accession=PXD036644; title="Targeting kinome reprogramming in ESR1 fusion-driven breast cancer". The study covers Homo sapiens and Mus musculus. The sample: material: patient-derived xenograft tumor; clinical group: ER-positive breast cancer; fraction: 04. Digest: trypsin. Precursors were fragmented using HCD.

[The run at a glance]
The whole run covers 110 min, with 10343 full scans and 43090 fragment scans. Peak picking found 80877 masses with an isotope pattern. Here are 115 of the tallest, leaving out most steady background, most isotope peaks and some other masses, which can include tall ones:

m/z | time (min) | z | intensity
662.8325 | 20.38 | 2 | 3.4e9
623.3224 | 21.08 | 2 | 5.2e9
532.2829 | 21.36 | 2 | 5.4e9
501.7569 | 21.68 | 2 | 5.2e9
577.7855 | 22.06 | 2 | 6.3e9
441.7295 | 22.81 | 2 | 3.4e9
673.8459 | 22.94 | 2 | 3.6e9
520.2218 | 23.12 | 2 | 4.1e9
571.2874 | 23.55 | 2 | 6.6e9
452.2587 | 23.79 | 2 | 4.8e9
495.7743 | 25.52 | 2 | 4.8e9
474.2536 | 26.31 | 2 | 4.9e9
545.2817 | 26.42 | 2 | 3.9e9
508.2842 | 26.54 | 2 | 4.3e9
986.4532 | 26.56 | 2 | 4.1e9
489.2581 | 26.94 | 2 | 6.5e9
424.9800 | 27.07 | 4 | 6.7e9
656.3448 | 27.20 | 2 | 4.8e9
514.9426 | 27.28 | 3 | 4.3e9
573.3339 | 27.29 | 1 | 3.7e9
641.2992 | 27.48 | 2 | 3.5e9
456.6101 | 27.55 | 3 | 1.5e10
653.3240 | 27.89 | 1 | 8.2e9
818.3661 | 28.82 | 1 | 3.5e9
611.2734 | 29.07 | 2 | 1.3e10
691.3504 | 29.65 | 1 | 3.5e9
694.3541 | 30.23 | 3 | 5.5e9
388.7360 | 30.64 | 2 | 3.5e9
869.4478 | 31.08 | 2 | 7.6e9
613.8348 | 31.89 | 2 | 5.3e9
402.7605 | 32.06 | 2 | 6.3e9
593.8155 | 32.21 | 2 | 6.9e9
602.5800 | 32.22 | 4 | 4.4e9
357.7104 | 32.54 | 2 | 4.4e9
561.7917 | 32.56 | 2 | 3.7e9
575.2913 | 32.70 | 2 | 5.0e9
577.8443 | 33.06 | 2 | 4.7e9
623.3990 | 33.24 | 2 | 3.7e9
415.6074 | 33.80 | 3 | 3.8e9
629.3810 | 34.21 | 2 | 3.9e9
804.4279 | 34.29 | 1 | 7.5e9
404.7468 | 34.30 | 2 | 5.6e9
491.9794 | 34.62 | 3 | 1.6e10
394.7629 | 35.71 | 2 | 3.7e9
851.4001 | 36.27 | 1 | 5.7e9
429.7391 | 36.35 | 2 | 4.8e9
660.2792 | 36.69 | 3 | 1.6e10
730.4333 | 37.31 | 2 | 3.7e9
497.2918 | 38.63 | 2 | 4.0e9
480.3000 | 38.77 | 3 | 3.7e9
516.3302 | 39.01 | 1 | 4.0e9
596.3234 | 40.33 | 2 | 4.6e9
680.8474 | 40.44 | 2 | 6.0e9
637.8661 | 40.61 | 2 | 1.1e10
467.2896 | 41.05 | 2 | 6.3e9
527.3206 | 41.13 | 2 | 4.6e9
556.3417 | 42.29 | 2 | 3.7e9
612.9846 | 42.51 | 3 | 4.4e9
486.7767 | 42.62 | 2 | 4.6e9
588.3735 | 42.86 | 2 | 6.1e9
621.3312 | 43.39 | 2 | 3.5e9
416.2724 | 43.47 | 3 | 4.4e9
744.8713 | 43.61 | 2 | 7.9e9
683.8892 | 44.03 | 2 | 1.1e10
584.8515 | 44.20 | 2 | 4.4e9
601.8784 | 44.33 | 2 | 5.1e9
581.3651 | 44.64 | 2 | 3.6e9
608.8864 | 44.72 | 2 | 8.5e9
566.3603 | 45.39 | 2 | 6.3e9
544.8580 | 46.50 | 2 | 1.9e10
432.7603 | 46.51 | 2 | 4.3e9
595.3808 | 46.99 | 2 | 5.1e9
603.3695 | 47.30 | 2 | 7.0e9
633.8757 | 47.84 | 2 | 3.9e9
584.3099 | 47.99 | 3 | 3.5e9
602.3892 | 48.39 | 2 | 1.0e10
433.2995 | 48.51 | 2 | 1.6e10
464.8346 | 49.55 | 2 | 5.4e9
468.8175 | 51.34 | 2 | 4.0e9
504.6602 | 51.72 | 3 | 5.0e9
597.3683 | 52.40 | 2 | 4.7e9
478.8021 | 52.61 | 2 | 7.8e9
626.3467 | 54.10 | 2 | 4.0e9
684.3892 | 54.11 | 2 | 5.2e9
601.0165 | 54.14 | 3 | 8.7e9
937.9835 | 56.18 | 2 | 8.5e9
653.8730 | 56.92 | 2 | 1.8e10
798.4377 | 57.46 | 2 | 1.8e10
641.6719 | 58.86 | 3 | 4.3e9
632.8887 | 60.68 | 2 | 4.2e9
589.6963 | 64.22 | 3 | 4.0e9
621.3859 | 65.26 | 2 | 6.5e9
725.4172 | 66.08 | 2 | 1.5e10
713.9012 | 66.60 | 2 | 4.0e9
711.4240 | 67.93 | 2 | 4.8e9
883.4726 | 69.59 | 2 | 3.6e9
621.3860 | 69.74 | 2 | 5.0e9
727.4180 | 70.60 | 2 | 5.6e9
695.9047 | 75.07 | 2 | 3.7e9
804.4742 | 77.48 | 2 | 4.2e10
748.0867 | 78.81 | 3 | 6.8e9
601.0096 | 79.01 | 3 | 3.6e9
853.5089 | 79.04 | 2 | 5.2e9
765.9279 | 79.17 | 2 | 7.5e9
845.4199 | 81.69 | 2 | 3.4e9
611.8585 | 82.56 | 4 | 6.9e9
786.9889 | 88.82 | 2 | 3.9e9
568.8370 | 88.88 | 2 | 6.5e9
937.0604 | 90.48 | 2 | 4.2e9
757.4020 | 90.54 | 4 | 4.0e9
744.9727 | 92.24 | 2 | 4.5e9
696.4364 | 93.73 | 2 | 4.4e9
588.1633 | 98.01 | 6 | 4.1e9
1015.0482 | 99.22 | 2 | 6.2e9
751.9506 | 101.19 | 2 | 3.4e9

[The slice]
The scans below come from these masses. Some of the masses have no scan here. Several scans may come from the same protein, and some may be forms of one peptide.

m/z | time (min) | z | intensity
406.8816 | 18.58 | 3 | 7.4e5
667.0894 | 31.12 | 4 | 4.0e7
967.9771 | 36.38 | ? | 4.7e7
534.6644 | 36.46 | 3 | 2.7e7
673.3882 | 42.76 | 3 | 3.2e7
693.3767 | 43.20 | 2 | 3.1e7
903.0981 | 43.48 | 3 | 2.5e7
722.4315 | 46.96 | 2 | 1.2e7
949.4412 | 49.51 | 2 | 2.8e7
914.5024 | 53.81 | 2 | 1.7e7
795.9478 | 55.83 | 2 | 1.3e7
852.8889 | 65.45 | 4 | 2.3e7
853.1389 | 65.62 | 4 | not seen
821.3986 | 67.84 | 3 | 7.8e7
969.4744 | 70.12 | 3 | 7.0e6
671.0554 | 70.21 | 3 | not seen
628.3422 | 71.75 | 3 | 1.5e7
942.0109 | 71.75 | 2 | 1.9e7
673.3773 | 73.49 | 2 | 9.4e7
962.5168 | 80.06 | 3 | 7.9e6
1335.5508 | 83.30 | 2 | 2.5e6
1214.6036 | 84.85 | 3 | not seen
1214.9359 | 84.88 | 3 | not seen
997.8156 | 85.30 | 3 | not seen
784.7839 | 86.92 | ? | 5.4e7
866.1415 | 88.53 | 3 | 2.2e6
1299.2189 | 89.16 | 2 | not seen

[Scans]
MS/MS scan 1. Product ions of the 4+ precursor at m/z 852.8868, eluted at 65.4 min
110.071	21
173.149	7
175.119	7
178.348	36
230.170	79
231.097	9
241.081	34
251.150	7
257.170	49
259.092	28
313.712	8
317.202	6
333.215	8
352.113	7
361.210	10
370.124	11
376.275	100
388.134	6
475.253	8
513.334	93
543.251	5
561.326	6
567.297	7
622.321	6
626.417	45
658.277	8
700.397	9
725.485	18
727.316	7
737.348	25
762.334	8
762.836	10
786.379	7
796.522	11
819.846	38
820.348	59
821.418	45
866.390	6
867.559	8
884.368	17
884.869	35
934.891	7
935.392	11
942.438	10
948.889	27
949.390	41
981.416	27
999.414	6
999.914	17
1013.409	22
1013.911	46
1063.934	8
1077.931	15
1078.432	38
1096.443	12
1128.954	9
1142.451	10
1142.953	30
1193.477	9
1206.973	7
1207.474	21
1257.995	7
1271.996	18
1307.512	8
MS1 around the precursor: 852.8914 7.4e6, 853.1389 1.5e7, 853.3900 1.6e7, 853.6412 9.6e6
Peptide call: [TMT6plex]-MNFDEDDREAADEEEEEEEAAVLHK[TMT6plex] (confidence 99%)
From: Very large A-kinase anchor protein (CRYBG3, Q68DQ2, Homo sapiens)
Ion assignments: 376.28 (y1); 513.33 (y2); 257.17 (y2^2); 626.42 (y3); 313.71 (y3^2); 725.49 (y4); 796.52 (y5); 867.56 (y6); 821.42 (y12^2); 762.84 (y24^4); 361.21 (b1); 475.25 (b2); 622.32 (b3); 737.35 (b4); 866.39 (b5); 981.42 (b6); 1096.44 (b7); 762.33 (b11^2); 819.85 (b12^2); 884.37 (b13^2); 948.89 (b14^2); 1013.41 (b15^2); 1077.93 (b16^2); 1142.45 (b17^2); 1206.97 (b18^2); 1078.43 (b7-H2O); 333.22 (a1); 231.10 (internal EE-CO); 241.08 (internal EE-H2O); 251.15 (internal LH); 259.09 (internal EE); 370.12 (internal EEE-H2O); 388.13 (internal EEE); 110.07 (H immonium); 230.17 (whole tag); 820.35 (b12^2 iso1); 884.87 (b13^2 iso1); 949.39 (b14^2 iso1); 1013.91 (b15^2 iso1)

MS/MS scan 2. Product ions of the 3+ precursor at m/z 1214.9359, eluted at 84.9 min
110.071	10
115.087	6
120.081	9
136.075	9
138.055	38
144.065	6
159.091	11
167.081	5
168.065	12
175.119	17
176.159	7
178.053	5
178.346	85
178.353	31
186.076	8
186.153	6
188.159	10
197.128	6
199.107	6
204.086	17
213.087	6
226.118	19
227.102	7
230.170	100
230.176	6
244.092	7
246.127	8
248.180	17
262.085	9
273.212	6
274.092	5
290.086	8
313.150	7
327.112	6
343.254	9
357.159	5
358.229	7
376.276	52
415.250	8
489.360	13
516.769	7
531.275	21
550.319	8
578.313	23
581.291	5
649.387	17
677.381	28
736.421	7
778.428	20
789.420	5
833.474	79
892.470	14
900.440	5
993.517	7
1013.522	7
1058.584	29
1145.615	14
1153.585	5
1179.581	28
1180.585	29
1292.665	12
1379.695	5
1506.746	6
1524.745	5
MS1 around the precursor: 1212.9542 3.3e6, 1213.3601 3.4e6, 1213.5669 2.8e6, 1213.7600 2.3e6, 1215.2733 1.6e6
Peptide call: [TMT6plex]-QGYVTNTGEISGSITC[Carbamidomethyl]LQN[Deamidated]GWSPQPSC[Carbamidomethyl]IK[TMT6plex] isolated at M+1 (confidence 80%); alternatively [TMT6plex]-QGYVTNTGEISGSITC[Carbamidomethyl]LQ[Deamidated]NGWSPQPSC[Carbamidomethyl]IK[TMT6plex] isolated at M+1 (confidence 5%)
From: Complement factor H (Cfh, P06909, Mus musculus)
Ion assignments, assuming the first: 376.28 (y1); 489.36 (y2); 649.39 (y3); 736.42 (y4); 833.47 (y5); 1058.58 (y7); 1145.62 (y8); 358.23 (b1); 415.25 (b2); 578.31 (b3); 677.38 (b4); 778.43 (b5); 892.47 (b6); 993.52 (b7); 1179.58 (b9); 1292.67 (b10); 1379.70 (b11); 550.32 (a3); 226.12 (internal PQ); 244.09 (internal QN[Deamidated]); 262.09 (internal TC[Carbamidomethyl]); 313.15 (internal SPQ); 136.08 (Y immonium); 159.09 (W immonium); 230.17 (whole tag); 1180.59 (b9 iso1)

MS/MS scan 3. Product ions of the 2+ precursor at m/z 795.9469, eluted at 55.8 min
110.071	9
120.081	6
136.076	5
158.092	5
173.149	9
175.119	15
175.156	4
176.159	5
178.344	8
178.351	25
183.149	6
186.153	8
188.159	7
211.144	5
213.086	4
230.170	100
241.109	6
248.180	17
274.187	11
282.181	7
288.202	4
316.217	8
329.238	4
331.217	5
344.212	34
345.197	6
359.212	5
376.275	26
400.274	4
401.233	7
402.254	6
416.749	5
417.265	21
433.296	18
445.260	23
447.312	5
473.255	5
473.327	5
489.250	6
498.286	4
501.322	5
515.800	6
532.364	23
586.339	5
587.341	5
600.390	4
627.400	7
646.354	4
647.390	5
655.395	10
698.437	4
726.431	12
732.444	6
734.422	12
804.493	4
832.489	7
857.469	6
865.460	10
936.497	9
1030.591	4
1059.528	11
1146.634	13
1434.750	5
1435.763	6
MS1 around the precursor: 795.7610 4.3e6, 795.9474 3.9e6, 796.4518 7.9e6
Peptide call: [TMT6plex]-NTPLAMSDVGK[TMT6plex] (confidence 99%)
From: Very large A-kinase anchor protein (CRYBG3, Q68DQ2, Homo sapiens)
Ion assignments: 376.28 (y1); 433.30 (y2); 532.36 (y3); 647.39 (y4); 734.42 (y5); 865.46 (y6); 936.50 (y7); 1146.63 (y9); 344.21 (b1); 445.26 (b2); 655.40 (b4); 726.43 (b5); 857.47 (b6); 1059.53 (b8); 316.22 (a1); 417.27 (a2); 627.40 (a4); 698.44 (a5); 282.18 (internal PLA); 230.17 (whole tag)

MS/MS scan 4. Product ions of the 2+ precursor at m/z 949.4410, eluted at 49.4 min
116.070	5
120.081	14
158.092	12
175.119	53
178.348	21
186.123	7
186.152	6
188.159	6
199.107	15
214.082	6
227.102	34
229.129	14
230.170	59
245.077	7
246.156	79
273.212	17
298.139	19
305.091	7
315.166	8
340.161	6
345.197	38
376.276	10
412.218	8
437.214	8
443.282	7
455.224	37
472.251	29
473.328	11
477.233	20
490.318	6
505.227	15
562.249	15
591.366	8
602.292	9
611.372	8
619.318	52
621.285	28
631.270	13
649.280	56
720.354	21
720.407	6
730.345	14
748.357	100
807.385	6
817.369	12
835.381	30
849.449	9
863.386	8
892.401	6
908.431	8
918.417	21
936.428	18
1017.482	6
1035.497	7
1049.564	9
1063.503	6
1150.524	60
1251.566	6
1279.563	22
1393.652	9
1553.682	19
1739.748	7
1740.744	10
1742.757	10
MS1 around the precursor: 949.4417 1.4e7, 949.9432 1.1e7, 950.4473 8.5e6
Peptide call: [TMT6plex]-DC[Carbamidomethyl]GSVSTVDEFPEAR (confidence 99%)
From: OTU domain-containing protein 4 (OTUD4, Q01804, Homo sapiens)
Ion assignments: 175.12 (y1); 246.16 (y2); 472.25 (y4); 619.32 (y5); 863.39 (y7); 1063.50 (y9); 1393.65 (y13); 1553.68 (y14); 345.20 (b1); 505.23 (b2); 562.25 (b3); 649.28 (b4); 835.38 (b6); 936.43 (b7); 1035.50 (b8); 1150.52 (b9); 1279.56 (b10); 158.09 (y1-NH3); 229.13 (y2-NH3); 455.22 (y4-NH3); 602.29 (y5-NH3); 631.27 (b4-H2O); 730.35 (b5-H2O); 817.37 (b6-H2O); 918.42 (b7-H2O); 1017.48 (b8-H2O); 477.23 (a2); 621.29 (a4); 807.39 (a6); 908.43 (a7); 1251.57 (a10); 199.11 (internal PE-CO); 227.10 (internal PE); 245.08 (internal DE); 298.14 (internal PEA); 305.09 (internal C[Carbamidomethyl]GS); 120.08 (F immonium); 230.17 (whole tag)

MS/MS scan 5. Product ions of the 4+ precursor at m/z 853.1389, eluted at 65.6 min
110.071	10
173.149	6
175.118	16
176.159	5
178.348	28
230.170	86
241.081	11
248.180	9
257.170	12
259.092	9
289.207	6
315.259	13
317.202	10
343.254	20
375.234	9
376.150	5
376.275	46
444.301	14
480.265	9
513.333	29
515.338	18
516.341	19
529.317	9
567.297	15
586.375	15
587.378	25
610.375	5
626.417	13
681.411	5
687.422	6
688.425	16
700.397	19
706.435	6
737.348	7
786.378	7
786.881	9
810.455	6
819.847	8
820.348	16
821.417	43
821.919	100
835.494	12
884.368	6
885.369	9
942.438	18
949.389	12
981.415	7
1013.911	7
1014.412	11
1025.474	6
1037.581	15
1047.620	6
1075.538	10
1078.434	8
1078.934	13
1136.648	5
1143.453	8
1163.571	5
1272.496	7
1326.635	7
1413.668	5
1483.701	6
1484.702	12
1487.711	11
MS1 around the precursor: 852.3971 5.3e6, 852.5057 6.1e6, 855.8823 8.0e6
Peptide call: [TMT6plex]-MNFDEDDREAADEEEEEEEAAVLHK[TMT6plex] isolated at M+1 (confidence 40%)
From: Very large A-kinase anchor protein (CRYBG3, Q68DQ2, Homo sapiens), if the peptide is right
Ion assignments: 376.28 (y1); 513.33 (y2); 257.17 (y2^2); 626.42 (y3); 821.42 (y12^2); 737.35 (b4); 981.42 (b6); 819.85 (b12^2); 884.37 (b13^2); 1078.43 (b7-H2O); 110.07 (H immonium); 230.17 (whole tag); 820.35 (b12^2 iso1); 821.92 (y12^2 iso1)

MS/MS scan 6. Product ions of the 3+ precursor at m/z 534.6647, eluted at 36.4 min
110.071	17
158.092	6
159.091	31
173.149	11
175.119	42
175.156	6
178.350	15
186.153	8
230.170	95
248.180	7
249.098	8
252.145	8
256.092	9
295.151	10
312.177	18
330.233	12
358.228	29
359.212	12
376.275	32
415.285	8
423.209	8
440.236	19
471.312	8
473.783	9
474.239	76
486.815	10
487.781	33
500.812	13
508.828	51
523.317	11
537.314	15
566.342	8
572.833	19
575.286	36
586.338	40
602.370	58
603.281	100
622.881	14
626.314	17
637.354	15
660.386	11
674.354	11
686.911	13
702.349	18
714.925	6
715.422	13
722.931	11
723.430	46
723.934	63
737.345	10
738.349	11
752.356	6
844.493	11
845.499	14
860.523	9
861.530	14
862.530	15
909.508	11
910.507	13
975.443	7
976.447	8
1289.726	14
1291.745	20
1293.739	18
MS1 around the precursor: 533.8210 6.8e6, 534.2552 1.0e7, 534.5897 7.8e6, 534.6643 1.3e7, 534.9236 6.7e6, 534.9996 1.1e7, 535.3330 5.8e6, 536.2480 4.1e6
Peptide call: [TMT6plex]-QIDGK[TMT6plex]PEK[TMT6plex] (confidence 98%)
From: Very large A-kinase anchor protein (CRYBG3, Q68DQ2, Homo sapiens)
Ion assignments: 376.28 (y1); 602.37 (y3); 508.83 (y5^2); 566.34 (y6^2); 622.88 (y7^2); 358.23 (b1); 471.31 (b2); 586.34 (b3); 500.81 (b5^2); 330.23 (a1); 230.17 (whole tag)

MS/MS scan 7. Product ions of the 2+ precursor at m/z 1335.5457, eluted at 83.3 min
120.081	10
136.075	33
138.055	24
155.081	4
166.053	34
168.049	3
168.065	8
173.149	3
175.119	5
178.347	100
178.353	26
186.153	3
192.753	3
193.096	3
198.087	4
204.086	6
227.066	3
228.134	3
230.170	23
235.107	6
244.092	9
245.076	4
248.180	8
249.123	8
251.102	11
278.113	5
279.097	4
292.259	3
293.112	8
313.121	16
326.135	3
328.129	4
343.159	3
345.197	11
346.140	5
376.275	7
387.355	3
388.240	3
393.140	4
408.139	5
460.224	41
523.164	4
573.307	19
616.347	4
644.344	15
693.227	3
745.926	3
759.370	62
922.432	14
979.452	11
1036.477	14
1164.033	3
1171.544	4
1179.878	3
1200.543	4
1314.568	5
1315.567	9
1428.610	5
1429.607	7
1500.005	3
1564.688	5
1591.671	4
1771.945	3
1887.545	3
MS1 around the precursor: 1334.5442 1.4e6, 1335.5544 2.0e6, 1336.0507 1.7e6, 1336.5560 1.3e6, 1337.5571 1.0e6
Peptide call: [TMT6plex]-DDLADYGGYEGGYVQDYEDFM[Oxidation] isolated at M+3 (confidence 65%); alternatively [TMT6plex]-DDLADYGGYEGGYVQ[Deamidated]DYEDFM[Oxidation] isolated at M+2 (confidence 30%)
Deamidation and a 13C precursor both add about 1 Da.
From: Eukaryotic translation initiation factor 3 subunit J-A (Eif3j1, Q3UGC7, Mus musculus) (or a close relative)
Ion assignments, assuming the first: 166.05 (y1); 313.12 (y2); 345.20 (b1); 460.22 (b2); 573.31 (b3); 644.34 (b4); 759.37 (b5); 922.43 (b6); 979.45 (b7); 1036.48 (b8); 249.12 (y2-CH4SO); 616.35 (a4); 227.07 (internal ED-H2O); 228.13 (internal VQ); 244.09 (internal QD); 245.08 (internal ED); 251.10 (internal DY-CO); 278.11 (internal YGG); 279.10 (internal DY); 293.11 (internal YE); 343.16 (internal VQD); 393.14 (internal DYGG); 408.14 (internal DYE); 523.16 (internal DYED); 120.08 (F immonium); 136.08 (Y immonium); 230.17 (whole tag)

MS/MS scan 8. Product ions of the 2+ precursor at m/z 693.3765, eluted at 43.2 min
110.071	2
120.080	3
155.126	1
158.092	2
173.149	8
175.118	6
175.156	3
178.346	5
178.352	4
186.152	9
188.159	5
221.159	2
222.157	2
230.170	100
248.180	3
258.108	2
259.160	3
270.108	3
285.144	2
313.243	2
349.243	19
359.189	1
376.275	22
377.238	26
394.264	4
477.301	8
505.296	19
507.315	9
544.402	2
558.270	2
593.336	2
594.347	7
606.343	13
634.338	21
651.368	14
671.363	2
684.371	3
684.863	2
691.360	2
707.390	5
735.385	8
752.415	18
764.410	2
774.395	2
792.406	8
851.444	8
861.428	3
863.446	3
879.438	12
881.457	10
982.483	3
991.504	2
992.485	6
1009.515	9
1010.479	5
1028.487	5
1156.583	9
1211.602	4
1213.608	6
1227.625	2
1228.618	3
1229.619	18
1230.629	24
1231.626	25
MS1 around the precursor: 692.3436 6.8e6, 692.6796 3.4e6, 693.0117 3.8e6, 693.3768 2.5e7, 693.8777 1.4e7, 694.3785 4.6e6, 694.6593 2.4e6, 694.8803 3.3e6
Peptide call: [TMT6plex]-FQETGSMK[TMT6plex] (confidence 99%)
From: Very large A-kinase anchor protein (CRYBG3, Q68DQ2, Homo sapiens)
Ion assignments: 376.28 (y1); 507.32 (y2); 594.35 (y3); 651.37 (y4); 752.42 (y5); 881.46 (y6); 1009.52 (y7); 377.24 (b1); 505.30 (b2); 634.34 (b3); 735.39 (b4); 792.41 (b5); 879.44 (b6); 1010.48 (b7); 863.45 (y6-H2O); 991.50 (y7-H2O); 774.40 (b5-H2O); 861.43 (b6-H2O); 349.24 (a1); 477.30 (a2); 606.34 (a3); 707.39 (a4); 764.41 (a5); 851.44 (a6); 982.48 (a7); 684.37 (p-H2O^2); 684.86 (p-NH3^2); 258.11 (internal QE); 120.08 (F immonium); 230.17 (whole tag)

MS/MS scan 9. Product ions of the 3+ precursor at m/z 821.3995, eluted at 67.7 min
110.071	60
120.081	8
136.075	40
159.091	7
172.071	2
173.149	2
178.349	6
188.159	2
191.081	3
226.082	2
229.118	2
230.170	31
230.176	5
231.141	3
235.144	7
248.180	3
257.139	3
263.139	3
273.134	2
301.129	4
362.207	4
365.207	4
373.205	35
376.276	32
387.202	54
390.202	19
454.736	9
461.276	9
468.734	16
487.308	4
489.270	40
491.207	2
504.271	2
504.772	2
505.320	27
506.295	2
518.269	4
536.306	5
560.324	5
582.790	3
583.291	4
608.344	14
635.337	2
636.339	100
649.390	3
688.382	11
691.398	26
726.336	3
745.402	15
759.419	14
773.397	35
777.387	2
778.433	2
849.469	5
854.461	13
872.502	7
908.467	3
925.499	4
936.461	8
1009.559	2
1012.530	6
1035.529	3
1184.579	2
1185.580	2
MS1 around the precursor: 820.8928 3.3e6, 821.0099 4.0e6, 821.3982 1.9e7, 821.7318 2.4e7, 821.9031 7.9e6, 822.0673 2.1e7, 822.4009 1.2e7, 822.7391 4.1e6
Peptide call: [TMT6plex]-C[Carbamidomethyl]VFHYVENGDSAYWEK[TMT6plex] (confidence 99%)
From: Complement factor H (Cfh, P06909, Mus musculus)
Ion assignments: 376.28 (y1); 505.32 (y2); 691.40 (y3); 854.46 (y4); 925.50 (y5); 1012.53 (y6); 1184.58 (y8); 390.20 (b1); 489.27 (b2); 636.34 (b3); 773.40 (b4); 387.20 (b4^2); 936.46 (b5); 468.73 (b5^2); 1035.53 (b6); 518.27 (b6^2); 582.79 (b7^2); 487.31 (y2-H2O); 908.47 (y5-NH3); 454.74 (y5-NH3^2); 362.21 (a1); 461.28 (a2); 608.34 (a3); 745.40 (a4); 172.07 (internal NG); 229.12 (internal VE); 235.14 (internal YV-CO); 263.14 (internal YV); 273.13 (internal HY-CO); 301.13 (internal HY); 110.07 (H immonium); 120.08 (F immonium); 136.08 (Y immonium); 159.09 (W immonium); 230.17 (whole tag); 583.29 (b7^2 iso1); 1185.58 (y8 iso1)

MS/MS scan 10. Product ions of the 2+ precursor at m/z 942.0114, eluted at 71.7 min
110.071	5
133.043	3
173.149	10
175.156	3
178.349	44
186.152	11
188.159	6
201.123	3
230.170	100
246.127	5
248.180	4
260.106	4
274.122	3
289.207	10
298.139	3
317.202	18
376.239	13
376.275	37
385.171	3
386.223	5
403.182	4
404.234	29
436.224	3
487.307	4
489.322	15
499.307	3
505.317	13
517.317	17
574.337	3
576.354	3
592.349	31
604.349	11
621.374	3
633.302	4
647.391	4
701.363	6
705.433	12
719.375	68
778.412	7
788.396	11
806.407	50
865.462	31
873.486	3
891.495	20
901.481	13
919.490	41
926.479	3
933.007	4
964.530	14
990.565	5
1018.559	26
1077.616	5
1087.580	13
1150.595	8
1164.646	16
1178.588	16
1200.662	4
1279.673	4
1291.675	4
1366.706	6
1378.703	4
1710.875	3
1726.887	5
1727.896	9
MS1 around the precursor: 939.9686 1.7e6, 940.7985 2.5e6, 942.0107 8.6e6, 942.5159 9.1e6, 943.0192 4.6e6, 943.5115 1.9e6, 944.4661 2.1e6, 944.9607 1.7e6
Peptide call: [TMT6plex]-SSLSDSLVC[Carbamidomethyl]ISEK[TMT6plex] (confidence 99%)
From: Very large A-kinase anchor protein (CRYBG3, Q68DQ2, Homo sapiens)
Ion assignments: 376.28 (y1); 505.32 (y2); 592.35 (y3); 705.43 (y4); 865.46 (y5); 964.53 (y6); 1077.62 (y7); 1164.65 (y8); 1279.67 (y9); 1366.71 (y10); 317.20 (b1); 404.23 (b2); 517.32 (b3); 604.35 (b4); 719.38 (b5); 806.41 (b6); 919.49 (b7); 1018.56 (b8); 1178.59 (b9); 1291.68 (b10); 1378.70 (b11); 487.31 (y2-H2O); 574.34 (y3-H2O); 386.22 (b2-H2O); 499.31 (b3-H2O); 701.36 (b5-H2O); 788.40 (b6-H2O); 901.48 (b7-H2O); 289.21 (a1); 376.24 (a2); 489.32 (a3); 576.35 (a4); 778.41 (a6); 891.50 (a7); 990.57 (a8); 1150.60 (a9); 933.01 (p-H2O^2); 201.12 (internal SL); 246.13 (internal C[Carbamidomethyl]I-CO); 260.11 (internal VC[Carbamidomethyl]); 274.12 (internal C[Carbamidomethyl]I); 403.18 (internal SLSD); 133.04 (C(cam) immonium); 230.17 (whole tag)

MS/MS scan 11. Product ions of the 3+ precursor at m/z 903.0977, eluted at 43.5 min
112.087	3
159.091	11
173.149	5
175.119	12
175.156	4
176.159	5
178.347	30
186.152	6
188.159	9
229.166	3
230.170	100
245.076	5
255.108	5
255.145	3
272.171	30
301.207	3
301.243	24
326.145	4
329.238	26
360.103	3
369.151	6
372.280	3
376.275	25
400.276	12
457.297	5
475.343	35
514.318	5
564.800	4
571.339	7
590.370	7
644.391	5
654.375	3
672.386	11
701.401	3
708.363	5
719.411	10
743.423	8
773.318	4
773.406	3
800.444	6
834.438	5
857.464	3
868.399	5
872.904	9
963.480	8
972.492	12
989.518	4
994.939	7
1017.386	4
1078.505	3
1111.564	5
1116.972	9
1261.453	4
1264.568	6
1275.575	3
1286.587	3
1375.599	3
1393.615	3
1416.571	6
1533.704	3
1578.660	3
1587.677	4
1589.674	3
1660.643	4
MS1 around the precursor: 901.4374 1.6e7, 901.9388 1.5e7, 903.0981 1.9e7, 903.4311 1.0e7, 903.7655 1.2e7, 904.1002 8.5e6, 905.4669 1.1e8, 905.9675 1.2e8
Peptide call: [TMT6plex]-VAGGGTAGGDRWEGEDEDEDVK[TMT6plex] (confidence 99%)
From: Eukaryotic translation initiation factor 3 subunit J-A (Eif3j1, Q3UGC7, Mus musculus) (or a close relative)
Ion assignments: 376.28 (y1); 475.34 (y2); 590.37 (y3); 719.41 (y4); 834.44 (y5); 963.48 (y6); 1078.51 (y7); 1264.57 (y9); 1393.62 (y10); 868.40 (y12^2); 329.24 (b1); 400.28 (b2); 457.30 (b3); 514.32 (b4); 571.34 (b5); 672.39 (b6); 743.42 (b7); 800.44 (b8); 857.46 (b9); 972.49 (b10); 564.80 (b11^2); 872.90 (b16^2); 994.94 (b18^2); 1116.97 (b20^2); 701.40 (y4-H2O); 1375.60 (y10-H2O); 654.38 (b6-H2O); 1111.56 (b11-NH3); 301.24 (a1); 372.28 (a2); 644.39 (a6); 245.08 (internal ED); 360.10 (internal DED); 112.09 (R-NH3 immonium); 159.09 (W immonium); 230.17 (whole tag)

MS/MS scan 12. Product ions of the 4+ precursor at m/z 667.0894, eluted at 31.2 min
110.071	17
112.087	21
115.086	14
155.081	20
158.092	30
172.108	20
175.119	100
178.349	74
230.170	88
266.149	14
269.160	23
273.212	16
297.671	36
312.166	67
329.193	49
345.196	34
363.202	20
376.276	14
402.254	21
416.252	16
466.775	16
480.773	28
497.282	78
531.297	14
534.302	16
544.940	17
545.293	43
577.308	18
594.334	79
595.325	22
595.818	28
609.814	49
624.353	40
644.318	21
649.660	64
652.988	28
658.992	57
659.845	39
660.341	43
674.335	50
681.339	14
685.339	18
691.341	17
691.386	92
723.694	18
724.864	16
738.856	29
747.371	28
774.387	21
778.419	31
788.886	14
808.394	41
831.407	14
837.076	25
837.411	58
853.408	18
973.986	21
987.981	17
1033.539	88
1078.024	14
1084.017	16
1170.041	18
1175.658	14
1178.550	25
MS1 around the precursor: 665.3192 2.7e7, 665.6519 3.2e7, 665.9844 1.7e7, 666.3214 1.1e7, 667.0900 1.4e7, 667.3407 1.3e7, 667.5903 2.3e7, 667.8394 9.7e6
Peptide call: [TMT6plex]-DK[TMT6plex]EEEEEERPGTSPPPAPGR (confidence 99%)
From: Very large A-kinase anchor protein (CRYBG3, Q68DQ2, Homo sapiens)
Ion assignments: 175.12 (y1); 329.19 (y3); 497.28 (y5); 594.33 (y6); 297.67 (y6^2); 691.39 (y7); 778.42 (y8); 1033.54 (y11); 595.33 (y12^2); 659.85 (y13^2); 788.89 (y15^2); 853.41 (y16^2); 774.39 (y19^3); 345.20 (b1); 416.25 (b3^2); 480.77 (b4^2); 545.29 (b5^2); 609.81 (b6^2); 674.34 (b7^2); 738.86 (b8^2); 544.94 (b9^3); 987.98 (b13^2); 658.99 (b13^3); 691.34 (b14^3); 723.69 (b15^3); 158.09 (y1-NH3); 312.17 (y3-NH3); 577.31 (y6-NH3); 808.39 (b9-NH3^2); 155.08 (internal PG); 266.15 (internal PPA); 363.20 (internal PPPA); 112.09 (R-NH3 immonium); 230.17 (whole tag); 660.34 (y13^2 iso1)

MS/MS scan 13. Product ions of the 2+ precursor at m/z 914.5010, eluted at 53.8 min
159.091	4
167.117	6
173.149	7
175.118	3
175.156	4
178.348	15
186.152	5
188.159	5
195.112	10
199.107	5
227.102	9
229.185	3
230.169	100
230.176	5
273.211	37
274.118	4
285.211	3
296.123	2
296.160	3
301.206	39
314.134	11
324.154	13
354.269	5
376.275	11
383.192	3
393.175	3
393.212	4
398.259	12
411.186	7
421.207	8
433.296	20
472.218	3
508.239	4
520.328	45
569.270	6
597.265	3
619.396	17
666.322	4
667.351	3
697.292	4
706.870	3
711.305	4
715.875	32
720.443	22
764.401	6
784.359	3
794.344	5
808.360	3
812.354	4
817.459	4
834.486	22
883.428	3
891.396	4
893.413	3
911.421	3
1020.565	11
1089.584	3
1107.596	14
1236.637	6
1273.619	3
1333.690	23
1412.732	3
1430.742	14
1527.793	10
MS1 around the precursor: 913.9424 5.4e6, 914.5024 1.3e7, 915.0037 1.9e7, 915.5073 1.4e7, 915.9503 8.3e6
Peptide call: [TMT6plex]-APPPESWNTVSGK[TMT6plex] (confidence 99%)
From: OTU domain-containing protein 4 (OTUD4, Q01804, Homo sapiens)
Ion assignments: 376.28 (y1); 433.30 (y2); 520.33 (y3); 619.40 (y4); 720.44 (y5); 834.49 (y6); 1020.57 (y7); 1107.60 (y8); 1236.64 (y9); 1333.69 (y10); 667.35 (y10^2); 1430.74 (y11); 715.88 (y11^2); 1527.79 (y12); 764.40 (y12^2); 301.21 (b1); 398.26 (b2); 817.46 (y6-NH3); 1089.58 (y8-H2O); 1412.73 (y11-H2O); 706.87 (y11-H2O^2); 273.21 (a1); 167.12 (internal PP-CO); 195.11 (internal PP); 199.11 (internal PE-CO); 227.10 (internal PE); 274.12 (internal SW); 296.12 (internal PES-H2O); 314.13 (internal PES); 324.15 (internal PPE); 411.19 (internal PPES); 421.21 (internal PPPE); 508.24 (internal PPPES); 597.27 (internal PPESW); 711.31 (internal PPESWN); 159.09 (W immonium); 230.17 (whole tag)

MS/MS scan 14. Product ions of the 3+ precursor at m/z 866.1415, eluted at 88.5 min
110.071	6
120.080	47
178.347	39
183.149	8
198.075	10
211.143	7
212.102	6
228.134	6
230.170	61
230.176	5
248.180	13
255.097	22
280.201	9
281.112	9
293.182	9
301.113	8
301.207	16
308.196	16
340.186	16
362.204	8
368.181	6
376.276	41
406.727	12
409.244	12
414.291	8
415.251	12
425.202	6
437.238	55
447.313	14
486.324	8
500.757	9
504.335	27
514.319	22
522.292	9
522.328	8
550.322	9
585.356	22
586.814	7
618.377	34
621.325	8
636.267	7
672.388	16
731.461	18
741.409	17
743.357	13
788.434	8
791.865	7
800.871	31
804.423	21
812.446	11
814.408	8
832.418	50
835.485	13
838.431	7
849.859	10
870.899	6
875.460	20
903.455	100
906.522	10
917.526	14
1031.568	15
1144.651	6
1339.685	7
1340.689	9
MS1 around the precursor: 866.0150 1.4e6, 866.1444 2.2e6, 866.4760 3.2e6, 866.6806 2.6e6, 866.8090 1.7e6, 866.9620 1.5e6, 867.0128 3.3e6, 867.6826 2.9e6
Peptide call: [TMT6plex]-GQVASC[Carbamidomethyl]APPLEILNGEINGAK[TMT6plex] (confidence 99%)
From: Complement factor H (Cfh, P06909, Mus musculus)
Ion assignments: 376.28 (y1); 447.31 (y2); 504.34 (y3); 618.38 (y4); 731.46 (y5); 917.53 (y7); 1031.57 (y8); 1144.65 (y9); 415.25 (b2); 514.32 (b3); 585.36 (b4); 672.39 (b5); 832.42 (b6); 903.46 (b7); 1339.69 (b11); 814.41 (b6-H2O); 486.32 (a3); 804.42 (a6); 875.46 (a7); 301.11 (internal NGE); 308.20 (internal PPL); 340.19 (internal PLE); 437.24 (internal PPLE); 550.32 (internal PPLEI); 230.17 (whole tag); 1340.69 (b11 iso1)

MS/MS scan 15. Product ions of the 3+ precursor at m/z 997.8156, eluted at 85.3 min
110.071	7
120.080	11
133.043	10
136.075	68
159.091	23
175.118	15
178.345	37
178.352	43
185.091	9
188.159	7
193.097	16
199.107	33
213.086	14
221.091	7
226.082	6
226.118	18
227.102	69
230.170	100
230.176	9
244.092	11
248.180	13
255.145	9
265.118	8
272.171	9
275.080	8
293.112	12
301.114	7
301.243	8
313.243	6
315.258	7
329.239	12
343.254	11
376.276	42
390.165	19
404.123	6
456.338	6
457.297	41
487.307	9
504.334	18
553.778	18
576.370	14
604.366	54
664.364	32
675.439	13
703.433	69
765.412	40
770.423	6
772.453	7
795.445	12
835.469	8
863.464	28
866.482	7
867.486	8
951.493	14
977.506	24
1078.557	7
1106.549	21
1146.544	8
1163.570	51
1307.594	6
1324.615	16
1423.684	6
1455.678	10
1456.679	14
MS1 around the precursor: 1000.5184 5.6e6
Peptide call: [TMT6plex]-VQFVC[Carbamidomethyl]NEGYELVGDNSWTC[Carbamidomethyl]QK[TMT6plex] (confidence 99%)
From: Sushi, von Willebrand factor type A, EGF and pentraxin domain-containing protein 1 (Svep1, A2AVA0, Mus musculus)
Ion assignments: 376.28 (y1); 504.33 (y2); 664.36 (y3); 765.41 (y4); 951.49 (y5); 1324.62 (y9); 1423.68 (y10); 329.24 (b1); 457.30 (b2); 604.37 (b3); 703.43 (b4); 863.46 (b5); 977.51 (b6); 1106.55 (b7); 1163.57 (b8); 1455.68 (b10); 487.31 (y2-NH3); 1307.59 (y9-NH3); 1146.54 (b8-NH3); 301.24 (a1); 576.37 (a3); 675.44 (a4); 835.47 (a5); 1078.56 (a7); 193.10 (internal GY-CO); 221.09 (internal GY); 226.08 (internal NE-H2O); 244.09 (internal NE); 265.12 (internal YE-CO); 275.08 (internal C[Carbamidomethyl]N); 293.11 (internal YE); 301.11 (internal NEG); 404.12 (internal C[Carbamidomethyl]NE); 120.08 (F immonium); 133.04 (C(cam) immonium); 136.08 (Y immonium); 159.09 (W immonium); 230.17 (whole tag); 1456.68 (b10 iso1)

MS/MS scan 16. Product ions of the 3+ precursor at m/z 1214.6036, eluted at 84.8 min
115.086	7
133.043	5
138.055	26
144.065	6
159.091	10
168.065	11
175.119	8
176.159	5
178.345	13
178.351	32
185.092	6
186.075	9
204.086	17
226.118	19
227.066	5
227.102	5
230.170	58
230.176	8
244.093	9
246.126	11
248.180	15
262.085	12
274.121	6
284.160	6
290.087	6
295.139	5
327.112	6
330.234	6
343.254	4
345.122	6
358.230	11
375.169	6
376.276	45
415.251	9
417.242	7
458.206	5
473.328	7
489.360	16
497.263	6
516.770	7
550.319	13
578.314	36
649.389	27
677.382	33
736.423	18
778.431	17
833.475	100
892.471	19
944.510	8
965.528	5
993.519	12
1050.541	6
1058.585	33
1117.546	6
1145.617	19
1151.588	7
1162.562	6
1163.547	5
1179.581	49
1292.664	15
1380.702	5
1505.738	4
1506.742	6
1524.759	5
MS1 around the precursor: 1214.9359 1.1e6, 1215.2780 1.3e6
Peptide call: [TMT6plex]-QGYVTNTGEISGSITC[Carbamidomethyl]LQN[Deamidated]GWSPQPSC[Carbamidomethyl]IK[TMT6plex] (confidence 70%); alternatively [TMT6plex]-QGYVTNTGEISGSITC[Carbamidomethyl]LQNGWSPQPSC[Carbamidomethyl]IK[TMT6plex] isolated at M+1 (confidence 15%)
Deamidation and a 13C precursor both add about 1 Da.
From: Complement factor H (Cfh, P06909, Mus musculus)
Ion assignments, assuming the first: 376.28 (y1); 489.36 (y2); 649.39 (y3); 736.42 (y4); 833.48 (y5); 417.24 (y5^2); 1058.59 (y7); 1145.62 (y8); 358.23 (b1); 415.25 (b2); 578.31 (b3); 677.38 (b4); 778.43 (b5); 892.47 (b6); 993.52 (b7); 1050.54 (b8); 1179.58 (b9); 1292.66 (b10); 944.51 (y6-NH3); 1162.56 (b9-NH3); 1505.74 (b13-H2O); 330.23 (a1); 550.32 (a3); 965.53 (a7); 1151.59 (a9); 185.09 (internal SP); 226.12 (internal PQ); 244.09 (internal QN[Deamidated]); 246.13 (internal C[Carbamidomethyl]L-CO); 262.09 (internal TC[Carbamidomethyl]); 274.12 (internal C[Carbamidomethyl]L); 327.11 (internal PSC[Carbamidomethyl]-H2O); 345.12 (internal PSC[Carbamidomethyl]); 375.17 (internal ITC[Carbamidomethyl]); 458.21 (internal PSC[Carbamidomethyl]I); 133.04 (C(cam) immonium); 159.09 (W immonium); 230.17 (whole tag); 1506.74 (b13-H2O iso1)

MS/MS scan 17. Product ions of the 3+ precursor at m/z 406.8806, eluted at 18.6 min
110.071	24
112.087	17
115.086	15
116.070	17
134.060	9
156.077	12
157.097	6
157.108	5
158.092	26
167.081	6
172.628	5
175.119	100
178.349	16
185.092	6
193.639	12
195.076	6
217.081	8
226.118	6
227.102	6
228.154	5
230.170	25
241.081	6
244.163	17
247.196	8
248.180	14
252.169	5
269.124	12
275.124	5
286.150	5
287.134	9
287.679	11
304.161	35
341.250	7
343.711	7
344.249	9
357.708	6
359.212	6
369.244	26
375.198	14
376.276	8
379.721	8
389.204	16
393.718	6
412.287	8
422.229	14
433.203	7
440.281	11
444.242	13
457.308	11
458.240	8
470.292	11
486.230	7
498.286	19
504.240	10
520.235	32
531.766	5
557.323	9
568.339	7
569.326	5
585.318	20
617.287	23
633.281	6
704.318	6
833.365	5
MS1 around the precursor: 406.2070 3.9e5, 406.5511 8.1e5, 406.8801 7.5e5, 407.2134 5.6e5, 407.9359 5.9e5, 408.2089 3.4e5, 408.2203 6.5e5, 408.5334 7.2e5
Peptide call: [TMT6plex]-RESPSEER (confidence 95%)
From: Mitotic deacetylase-associated SANT domain protein (MIDEAS, Q6PJG2, Homo sapiens)
Ion assignments: 175.12 (y1); 304.16 (y2); 433.20 (y3); 520.24 (y4); 617.29 (y5); 704.32 (y6); 833.37 (y7); 193.64 (b1^2); 393.72 (b5^2); 458.24 (b6^2); 157.11 (y1-H2O); 158.09 (y1-NH3); 286.15 (y2-H2O); 287.13 (y2-NH3); 498.29 (b2-NH3); 585.32 (b3-NH3); 112.09 (R-NH3 immonium); 230.17 (whole tag)

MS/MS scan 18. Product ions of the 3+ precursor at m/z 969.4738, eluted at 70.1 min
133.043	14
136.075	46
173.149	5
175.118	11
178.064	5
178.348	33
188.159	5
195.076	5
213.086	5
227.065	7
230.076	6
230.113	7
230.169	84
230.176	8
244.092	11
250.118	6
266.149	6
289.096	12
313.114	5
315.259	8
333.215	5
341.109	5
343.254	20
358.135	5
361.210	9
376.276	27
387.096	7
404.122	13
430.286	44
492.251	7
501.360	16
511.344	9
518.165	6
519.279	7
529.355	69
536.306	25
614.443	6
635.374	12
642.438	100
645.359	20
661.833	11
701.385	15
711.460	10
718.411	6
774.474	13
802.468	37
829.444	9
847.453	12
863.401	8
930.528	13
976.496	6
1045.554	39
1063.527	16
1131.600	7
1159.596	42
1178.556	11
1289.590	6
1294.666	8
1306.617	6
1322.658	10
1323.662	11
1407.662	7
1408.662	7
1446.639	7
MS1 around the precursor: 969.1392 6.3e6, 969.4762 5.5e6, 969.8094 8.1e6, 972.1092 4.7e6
Peptide call: [TMT6plex]-LSVLC[Carbamidomethyl]QDNYLTQDSEEM[Oxidation]VC[Carbamidomethyl]K[TMT6plex] (confidence 99%)
From: Complement factor H (Cfh, P06909, Mus musculus)
Ion assignments: 376.28 (y1); 536.31 (y2); 635.37 (y3); 343.25 (b1); 430.29 (b2); 529.36 (b3); 642.44 (b4); 802.47 (b5); 930.53 (b6); 1045.55 (b7); 1159.60 (b8); 1322.66 (b9); 519.28 (y2-NH3); 718.41 (y4-CH4SO); 847.45 (y5-CH4SO); 976.50 (y6-CH4SO); 1063.53 (y7-CH4SO); 1178.56 (y8-CH4SO); 1306.62 (y9-CH4SO); 1407.66 (y10-CH4SO); 511.34 (b3-H2O); 315.26 (a1); 501.36 (a3); 614.44 (a4); 774.47 (a5); 1131.60 (a8); 1294.67 (a9); 230.08 (internal DN); 230.11 (internal TQ); 244.09 (internal QD); 289.10 (internal C[Carbamidomethyl]Q); 358.14 (internal QDN); 404.12 (internal C[Carbamidomethyl]QD); 518.17 (internal C[Carbamidomethyl]QDN); 133.04 (C(cam) immonium); 136.08 (Y immonium); 230.17 (whole tag); 1323.66 (b9 iso1); 1408.66 (y10-CH4SO iso1)

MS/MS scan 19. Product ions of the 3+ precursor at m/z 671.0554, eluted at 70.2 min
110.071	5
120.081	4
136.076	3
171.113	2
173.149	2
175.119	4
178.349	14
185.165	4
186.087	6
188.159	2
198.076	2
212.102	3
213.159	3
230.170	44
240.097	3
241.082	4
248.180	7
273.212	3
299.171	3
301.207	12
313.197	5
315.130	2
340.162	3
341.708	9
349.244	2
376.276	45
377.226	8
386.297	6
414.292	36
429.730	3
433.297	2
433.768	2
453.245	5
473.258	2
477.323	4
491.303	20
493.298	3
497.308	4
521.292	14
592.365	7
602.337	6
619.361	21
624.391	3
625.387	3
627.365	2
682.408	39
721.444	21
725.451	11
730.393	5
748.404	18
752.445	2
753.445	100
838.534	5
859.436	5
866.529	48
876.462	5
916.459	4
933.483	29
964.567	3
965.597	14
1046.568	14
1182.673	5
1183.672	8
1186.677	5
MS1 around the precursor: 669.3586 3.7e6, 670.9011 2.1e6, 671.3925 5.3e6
Peptide call: [TMT6plex]-AIPGGGALVLGQEQDK[TMT6plex] (confidence 99%)
From: Sushi, von Willebrand factor type A, EGF and pentraxin domain-containing protein 1 (Svep1, A2AVA0, Mus musculus)
Ion assignments: 376.28 (y1); 491.30 (y2); 619.36 (y3); 748.40 (y4); 876.46 (y5); 933.48 (y6); 1046.57 (y7); 301.21 (b1); 414.29 (b2); 625.39 (b5); 682.41 (b6); 753.45 (b7); 866.53 (b8); 965.60 (b9); 602.34 (y3-NH3); 730.39 (y4-H2O); 859.44 (y5-NH3); 429.73 (y5-H2O^2); 916.46 (y6-NH3); 273.21 (a1); 386.30 (a2); 725.45 (a7); 838.53 (a8); 171.11 (internal LG); 185.17 (internal LV-CO); 186.09 (internal GQ); 212.10 (internal PGG); 213.16 (internal LV); 299.17 (internal LGQ); 315.13 (internal GQE); 340.16 (internal PGGGA); 453.25 (internal PGGGAL); 230.17 (whole tag)

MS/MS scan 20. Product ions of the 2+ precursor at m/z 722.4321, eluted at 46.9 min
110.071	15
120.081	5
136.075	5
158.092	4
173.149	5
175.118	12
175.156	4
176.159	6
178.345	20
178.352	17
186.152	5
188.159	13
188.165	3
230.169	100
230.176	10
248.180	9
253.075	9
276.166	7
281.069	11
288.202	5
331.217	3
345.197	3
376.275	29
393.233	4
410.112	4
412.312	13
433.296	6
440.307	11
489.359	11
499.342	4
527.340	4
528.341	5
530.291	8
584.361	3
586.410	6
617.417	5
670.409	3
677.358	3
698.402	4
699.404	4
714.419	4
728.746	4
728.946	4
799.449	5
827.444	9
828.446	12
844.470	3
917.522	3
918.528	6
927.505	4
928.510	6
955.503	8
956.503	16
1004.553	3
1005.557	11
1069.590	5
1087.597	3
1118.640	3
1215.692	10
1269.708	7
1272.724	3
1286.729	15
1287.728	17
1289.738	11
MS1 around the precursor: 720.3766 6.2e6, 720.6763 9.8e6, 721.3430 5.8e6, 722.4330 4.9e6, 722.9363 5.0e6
Peptide call: [TMT6plex]-PLSGNEQLK[TMT6plex] (confidence 99%)
From: OTU domain-containing protein 4 (OTUD4, Q01804, Homo sapiens)
Ion assignments: 376.28 (y1); 489.36 (y2); 617.42 (y3); 917.52 (y6); 1004.55 (y7); 440.31 (b2); 527.34 (b3); 584.36 (b4); 698.40 (b5); 827.44 (b6); 955.50 (b7); 412.31 (a2); 499.34 (a3); 670.41 (a5); 799.45 (a6); 927.51 (a7); 230.17 (whole tag)

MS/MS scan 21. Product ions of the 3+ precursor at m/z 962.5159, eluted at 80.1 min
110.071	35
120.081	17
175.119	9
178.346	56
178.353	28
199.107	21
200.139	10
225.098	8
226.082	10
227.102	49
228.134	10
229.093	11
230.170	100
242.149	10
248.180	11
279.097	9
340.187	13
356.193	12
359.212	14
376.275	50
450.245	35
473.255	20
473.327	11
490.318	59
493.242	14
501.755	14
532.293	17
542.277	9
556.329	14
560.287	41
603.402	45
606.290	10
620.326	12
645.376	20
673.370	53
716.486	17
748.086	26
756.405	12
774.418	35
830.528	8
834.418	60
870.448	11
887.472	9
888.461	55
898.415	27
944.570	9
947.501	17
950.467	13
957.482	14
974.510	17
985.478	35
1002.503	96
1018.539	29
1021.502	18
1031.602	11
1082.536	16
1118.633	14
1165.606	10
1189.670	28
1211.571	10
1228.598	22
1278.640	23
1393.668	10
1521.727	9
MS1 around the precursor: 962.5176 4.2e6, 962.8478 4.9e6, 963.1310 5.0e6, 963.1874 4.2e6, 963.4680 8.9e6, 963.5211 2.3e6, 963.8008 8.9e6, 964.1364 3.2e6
Peptide call: [TMT6plex]-ENSLTNNPELQNIASSNNLLNK[TMT6plex] (confidence 99%)
From: Very large A-kinase anchor protein (CRYBG3, Q68DQ2, Homo sapiens)
Ion assignments: 376.28 (y1); 490.32 (y2); 603.40 (y3); 716.49 (y4); 830.53 (y5); 944.57 (y6); 1031.60 (y7); 1118.63 (y8); 1189.67 (y9); 359.21 (b1); 473.26 (b2); 560.29 (b3); 673.37 (b4); 774.42 (b5); 888.46 (b6); 1002.50 (b7); 1228.60 (b9); 542.28 (b3-H2O); 756.41 (b5-H2O); 870.45 (b6-H2O); 985.48 (b7-NH3); 1082.54 (b8-NH3); 1211.57 (b9-NH3); 532.29 (a3); 645.38 (a4); 974.51 (a7); 199.11 (internal PE-CO); 200.14 (internal NI-CO); 227.10 (internal PE); 228.13 (internal NI); 229.09 (internal NN); 242.15 (internal LQ); 340.19 (internal PEL); 356.19 (internal LQN); 230.17 (whole tag)

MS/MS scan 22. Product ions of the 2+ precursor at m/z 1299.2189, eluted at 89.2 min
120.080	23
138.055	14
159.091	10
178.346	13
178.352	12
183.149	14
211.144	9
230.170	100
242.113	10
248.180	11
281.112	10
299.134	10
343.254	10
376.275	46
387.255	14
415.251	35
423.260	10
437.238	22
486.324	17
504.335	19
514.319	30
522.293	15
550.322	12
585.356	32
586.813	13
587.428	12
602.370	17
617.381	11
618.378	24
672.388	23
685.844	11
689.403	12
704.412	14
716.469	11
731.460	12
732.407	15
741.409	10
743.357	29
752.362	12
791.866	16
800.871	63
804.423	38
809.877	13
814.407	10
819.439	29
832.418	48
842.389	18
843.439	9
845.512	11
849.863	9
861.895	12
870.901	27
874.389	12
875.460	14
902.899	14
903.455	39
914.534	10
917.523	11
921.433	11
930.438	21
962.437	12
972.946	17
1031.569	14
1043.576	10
Peptide call: [TMT6plex]-GQVASC[Carbamidomethyl]APPLEILNGEINGAK[TMT6plex] isolated at M+1 (confidence 90%)
From: Complement factor H (Cfh, P06909, Mus musculus)
Ion assignments: 376.28 (y1); 504.34 (y3); 618.38 (y4); 731.46 (y5); 917.52 (y7); 1031.57 (y8); 415.25 (b2); 514.32 (b3); 585.36 (b4); 672.39 (b5); 832.42 (b6); 903.46 (b7); 814.41 (b6-H2O); 387.26 (a2); 486.32 (a3); 804.42 (a6); 875.46 (a7); 437.24 (internal PPLE); 550.32 (internal PPLEI); 230.17 (whole tag)

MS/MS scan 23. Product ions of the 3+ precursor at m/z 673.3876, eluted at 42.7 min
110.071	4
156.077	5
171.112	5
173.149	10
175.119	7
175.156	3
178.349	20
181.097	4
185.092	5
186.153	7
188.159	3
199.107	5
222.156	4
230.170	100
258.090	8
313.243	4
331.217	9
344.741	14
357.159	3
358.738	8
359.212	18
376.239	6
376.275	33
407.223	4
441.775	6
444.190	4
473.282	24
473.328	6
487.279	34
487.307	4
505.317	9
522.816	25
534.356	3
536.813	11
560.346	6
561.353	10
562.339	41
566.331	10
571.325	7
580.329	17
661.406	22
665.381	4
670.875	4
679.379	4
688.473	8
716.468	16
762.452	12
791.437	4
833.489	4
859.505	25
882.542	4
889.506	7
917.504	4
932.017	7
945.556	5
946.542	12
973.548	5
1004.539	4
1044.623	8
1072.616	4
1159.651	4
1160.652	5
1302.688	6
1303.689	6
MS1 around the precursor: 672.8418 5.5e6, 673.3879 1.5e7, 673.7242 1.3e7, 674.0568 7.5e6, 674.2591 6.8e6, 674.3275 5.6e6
Peptide call: [TMT6plex]-EK[TMT6plex]PC[Carbamidomethyl]VSPTVGEK[TMT6plex] (confidence 99%)
From: Very large A-kinase anchor protein (CRYBG3, Q68DQ2, Homo sapiens)
Ion assignments: 376.28 (y1); 505.32 (y2); 562.34 (y3); 661.41 (y4); 762.45 (y5); 859.51 (y6); 946.54 (y7); 1302.69 (y10); 359.21 (b1); 716.47 (b2); 358.74 (b2^2); 973.55 (b4); 487.28 (b4^2); 1072.62 (b5); 536.81 (b5^2); 1159.65 (b6); 580.33 (b6^2); 679.38 (b8^2); 487.31 (y2-H2O); 571.33 (b6-H2O^2); 331.22 (a1); 688.47 (a2); 945.56 (a4); 1044.62 (a5); 171.11 (internal PT-CO); 181.10 (internal PT-H2O); 185.09 (internal SP); 199.11 (internal PT); 258.09 (internal PC[Carbamidomethyl]); 357.16 (internal PC[Carbamidomethyl]V); 444.19 (internal PC[Carbamidomethyl]VS); 230.17 (whole tag); 1160.65 (b6 iso1); 1303.69 (y10 iso1)

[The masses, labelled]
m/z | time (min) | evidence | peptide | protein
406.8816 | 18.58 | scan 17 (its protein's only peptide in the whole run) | [TMT6plex]-RESPSEER | MIDEAS (rests on one peptide)
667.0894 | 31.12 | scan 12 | [TMT6plex]-DK[TMT6plex]EEEEEERPGTSPPPAPGR | CRYBG3
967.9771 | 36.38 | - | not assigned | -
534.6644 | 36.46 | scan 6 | [TMT6plex]-QIDGK[TMT6plex]PEK[TMT6plex] | CRYBG3
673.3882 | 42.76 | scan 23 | [TMT6plex]-EK[TMT6plex]PC[Carbamidomethyl]VSPTVGEK[TMT6plex] | CRYBG3
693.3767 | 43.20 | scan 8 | [TMT6plex]-FQETGSMK[TMT6plex] | CRYBG3
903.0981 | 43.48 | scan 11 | [TMT6plex]-VAGGGTAGGDRWEGEDEDEDVK[TMT6plex] | Eif3j1 (or a close relative)
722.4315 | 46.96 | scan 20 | [TMT6plex]-PLSGNEQLK[TMT6plex] | OTUD4
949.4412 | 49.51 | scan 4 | [TMT6plex]-DC[Carbamidomethyl]GSVSTVDEFPEAR | OTUD4
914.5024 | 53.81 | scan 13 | [TMT6plex]-APPPESWNTVSGK[TMT6plex] | OTUD4
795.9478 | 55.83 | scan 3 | [TMT6plex]-NTPLAMSDVGK[TMT6plex] | CRYBG3
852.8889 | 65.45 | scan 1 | [TMT6plex]-MNFDEDDREAADEEEEEEEAAVLHK[TMT6plex] | CRYBG3
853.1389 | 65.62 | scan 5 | [TMT6plex]-MNFDEDDREAADEEEEEEEAAVLHK[TMT6plex] isolated at M+1 (only a guess) | CRYBG3, if the peptide is right
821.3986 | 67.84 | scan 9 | [TMT6plex]-C[Carbamidomethyl]VFHYVENGDSAYWEK[TMT6plex] | Cfh
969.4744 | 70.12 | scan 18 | [TMT6plex]-LSVLC[Carbamidomethyl]QDNYLTQDSEEM[Oxidation]VC[Carbamidomethyl]K[TMT6plex] | Cfh
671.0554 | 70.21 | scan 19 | [TMT6plex]-AIPGGGALVLGQEQDK[TMT6plex] | Svep1
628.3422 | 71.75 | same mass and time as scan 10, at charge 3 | [TMT6plex]-SSLSDSLVC[Carbamidomethyl]ISEK[TMT6plex] | CRYBG3
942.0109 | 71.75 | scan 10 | [TMT6plex]-SSLSDSLVC[Carbamidomethyl]ISEK[TMT6plex] | CRYBG3
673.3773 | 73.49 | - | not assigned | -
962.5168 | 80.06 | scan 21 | [TMT6plex]-ENSLTNNPELQNIASSNNLLNK[TMT6plex] | CRYBG3
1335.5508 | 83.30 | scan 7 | [TMT6plex]-DDLADYGGYEGGYVQDYEDFM[Oxidation] isolated at M+3 (uncertain) | Eif3j1 (or a close relative)
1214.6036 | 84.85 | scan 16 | [TMT6plex]-QGYVTNTGEISGSITC[Carbamidomethyl]LQN[Deamidated]GWSPQPSC[Carbamidomethyl]IK[TMT6plex] (uncertain) | Cfh
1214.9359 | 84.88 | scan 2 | [TMT6plex]-QGYVTNTGEISGSITC[Carbamidomethyl]LQN[Deamidated]GWSPQPSC[Carbamidomethyl]IK[TMT6plex] isolated at M+1 (uncertain) | Cfh
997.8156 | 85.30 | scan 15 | [TMT6plex]-VQFVC[Carbamidomethyl]NEGYELVGDNSWTC[Carbamidomethyl]QK[TMT6plex] | Svep1
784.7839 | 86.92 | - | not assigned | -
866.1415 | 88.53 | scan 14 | [TMT6plex]-GQVASC[Carbamidomethyl]APPLEILNGEINGAK[TMT6plex] | Cfh
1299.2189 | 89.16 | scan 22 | [TMT6plex]-GQVASC[Carbamidomethyl]APPLEILNGEINGAK[TMT6plex] isolated at M+1 | Cfh

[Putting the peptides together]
- Scans 1, 3, 6, 8, 10, 12, 21 and 23: 8 peptides of Very large A-kinase anchor protein (CRYBG3, Q68DQ2, Homo sapiens). These scans cover residues 27-46, 217-224, 314-335, 997-1004, 1275-1286, 1494-1506, 1514-1524 and 2136-2160 of its 2970 residues. Scan 5 may belong here too.
- Scans 2, 9, 14, 16, 18 and 22: 4 peptides of Complement factor H (Cfh, P06909, Mus musculus). These scans cover residues 389-404, 479-507, 624-644 and 832-851 of its 1234 residues.
- Scans 4, 13 and 20: 3 peptides of OTU domain-containing protein 4 (OTUD4, Q01804, Homo sapiens). These scans cover residues 225-233, 331-343 and 902-916 of its 1114 residues.
- Scans 7 and 11: 2 peptides of Eukaryotic translation initiation factor 3 subunit J-A (Eif3j1, Q3UGC7, Mus musculus). These scans cover residues 31-52 and 241-261 of its 261 residues. Each could also come from a close relative.
- Scans 15 and 19: 2 peptides of Sushi, von Willebrand factor type A, EGF and pentraxin domain-containing protein 1 (Svep1, A2AVA0, Mus musculus). These scans cover residues 1543-1558 and 2285-2305 of its 3567 residues.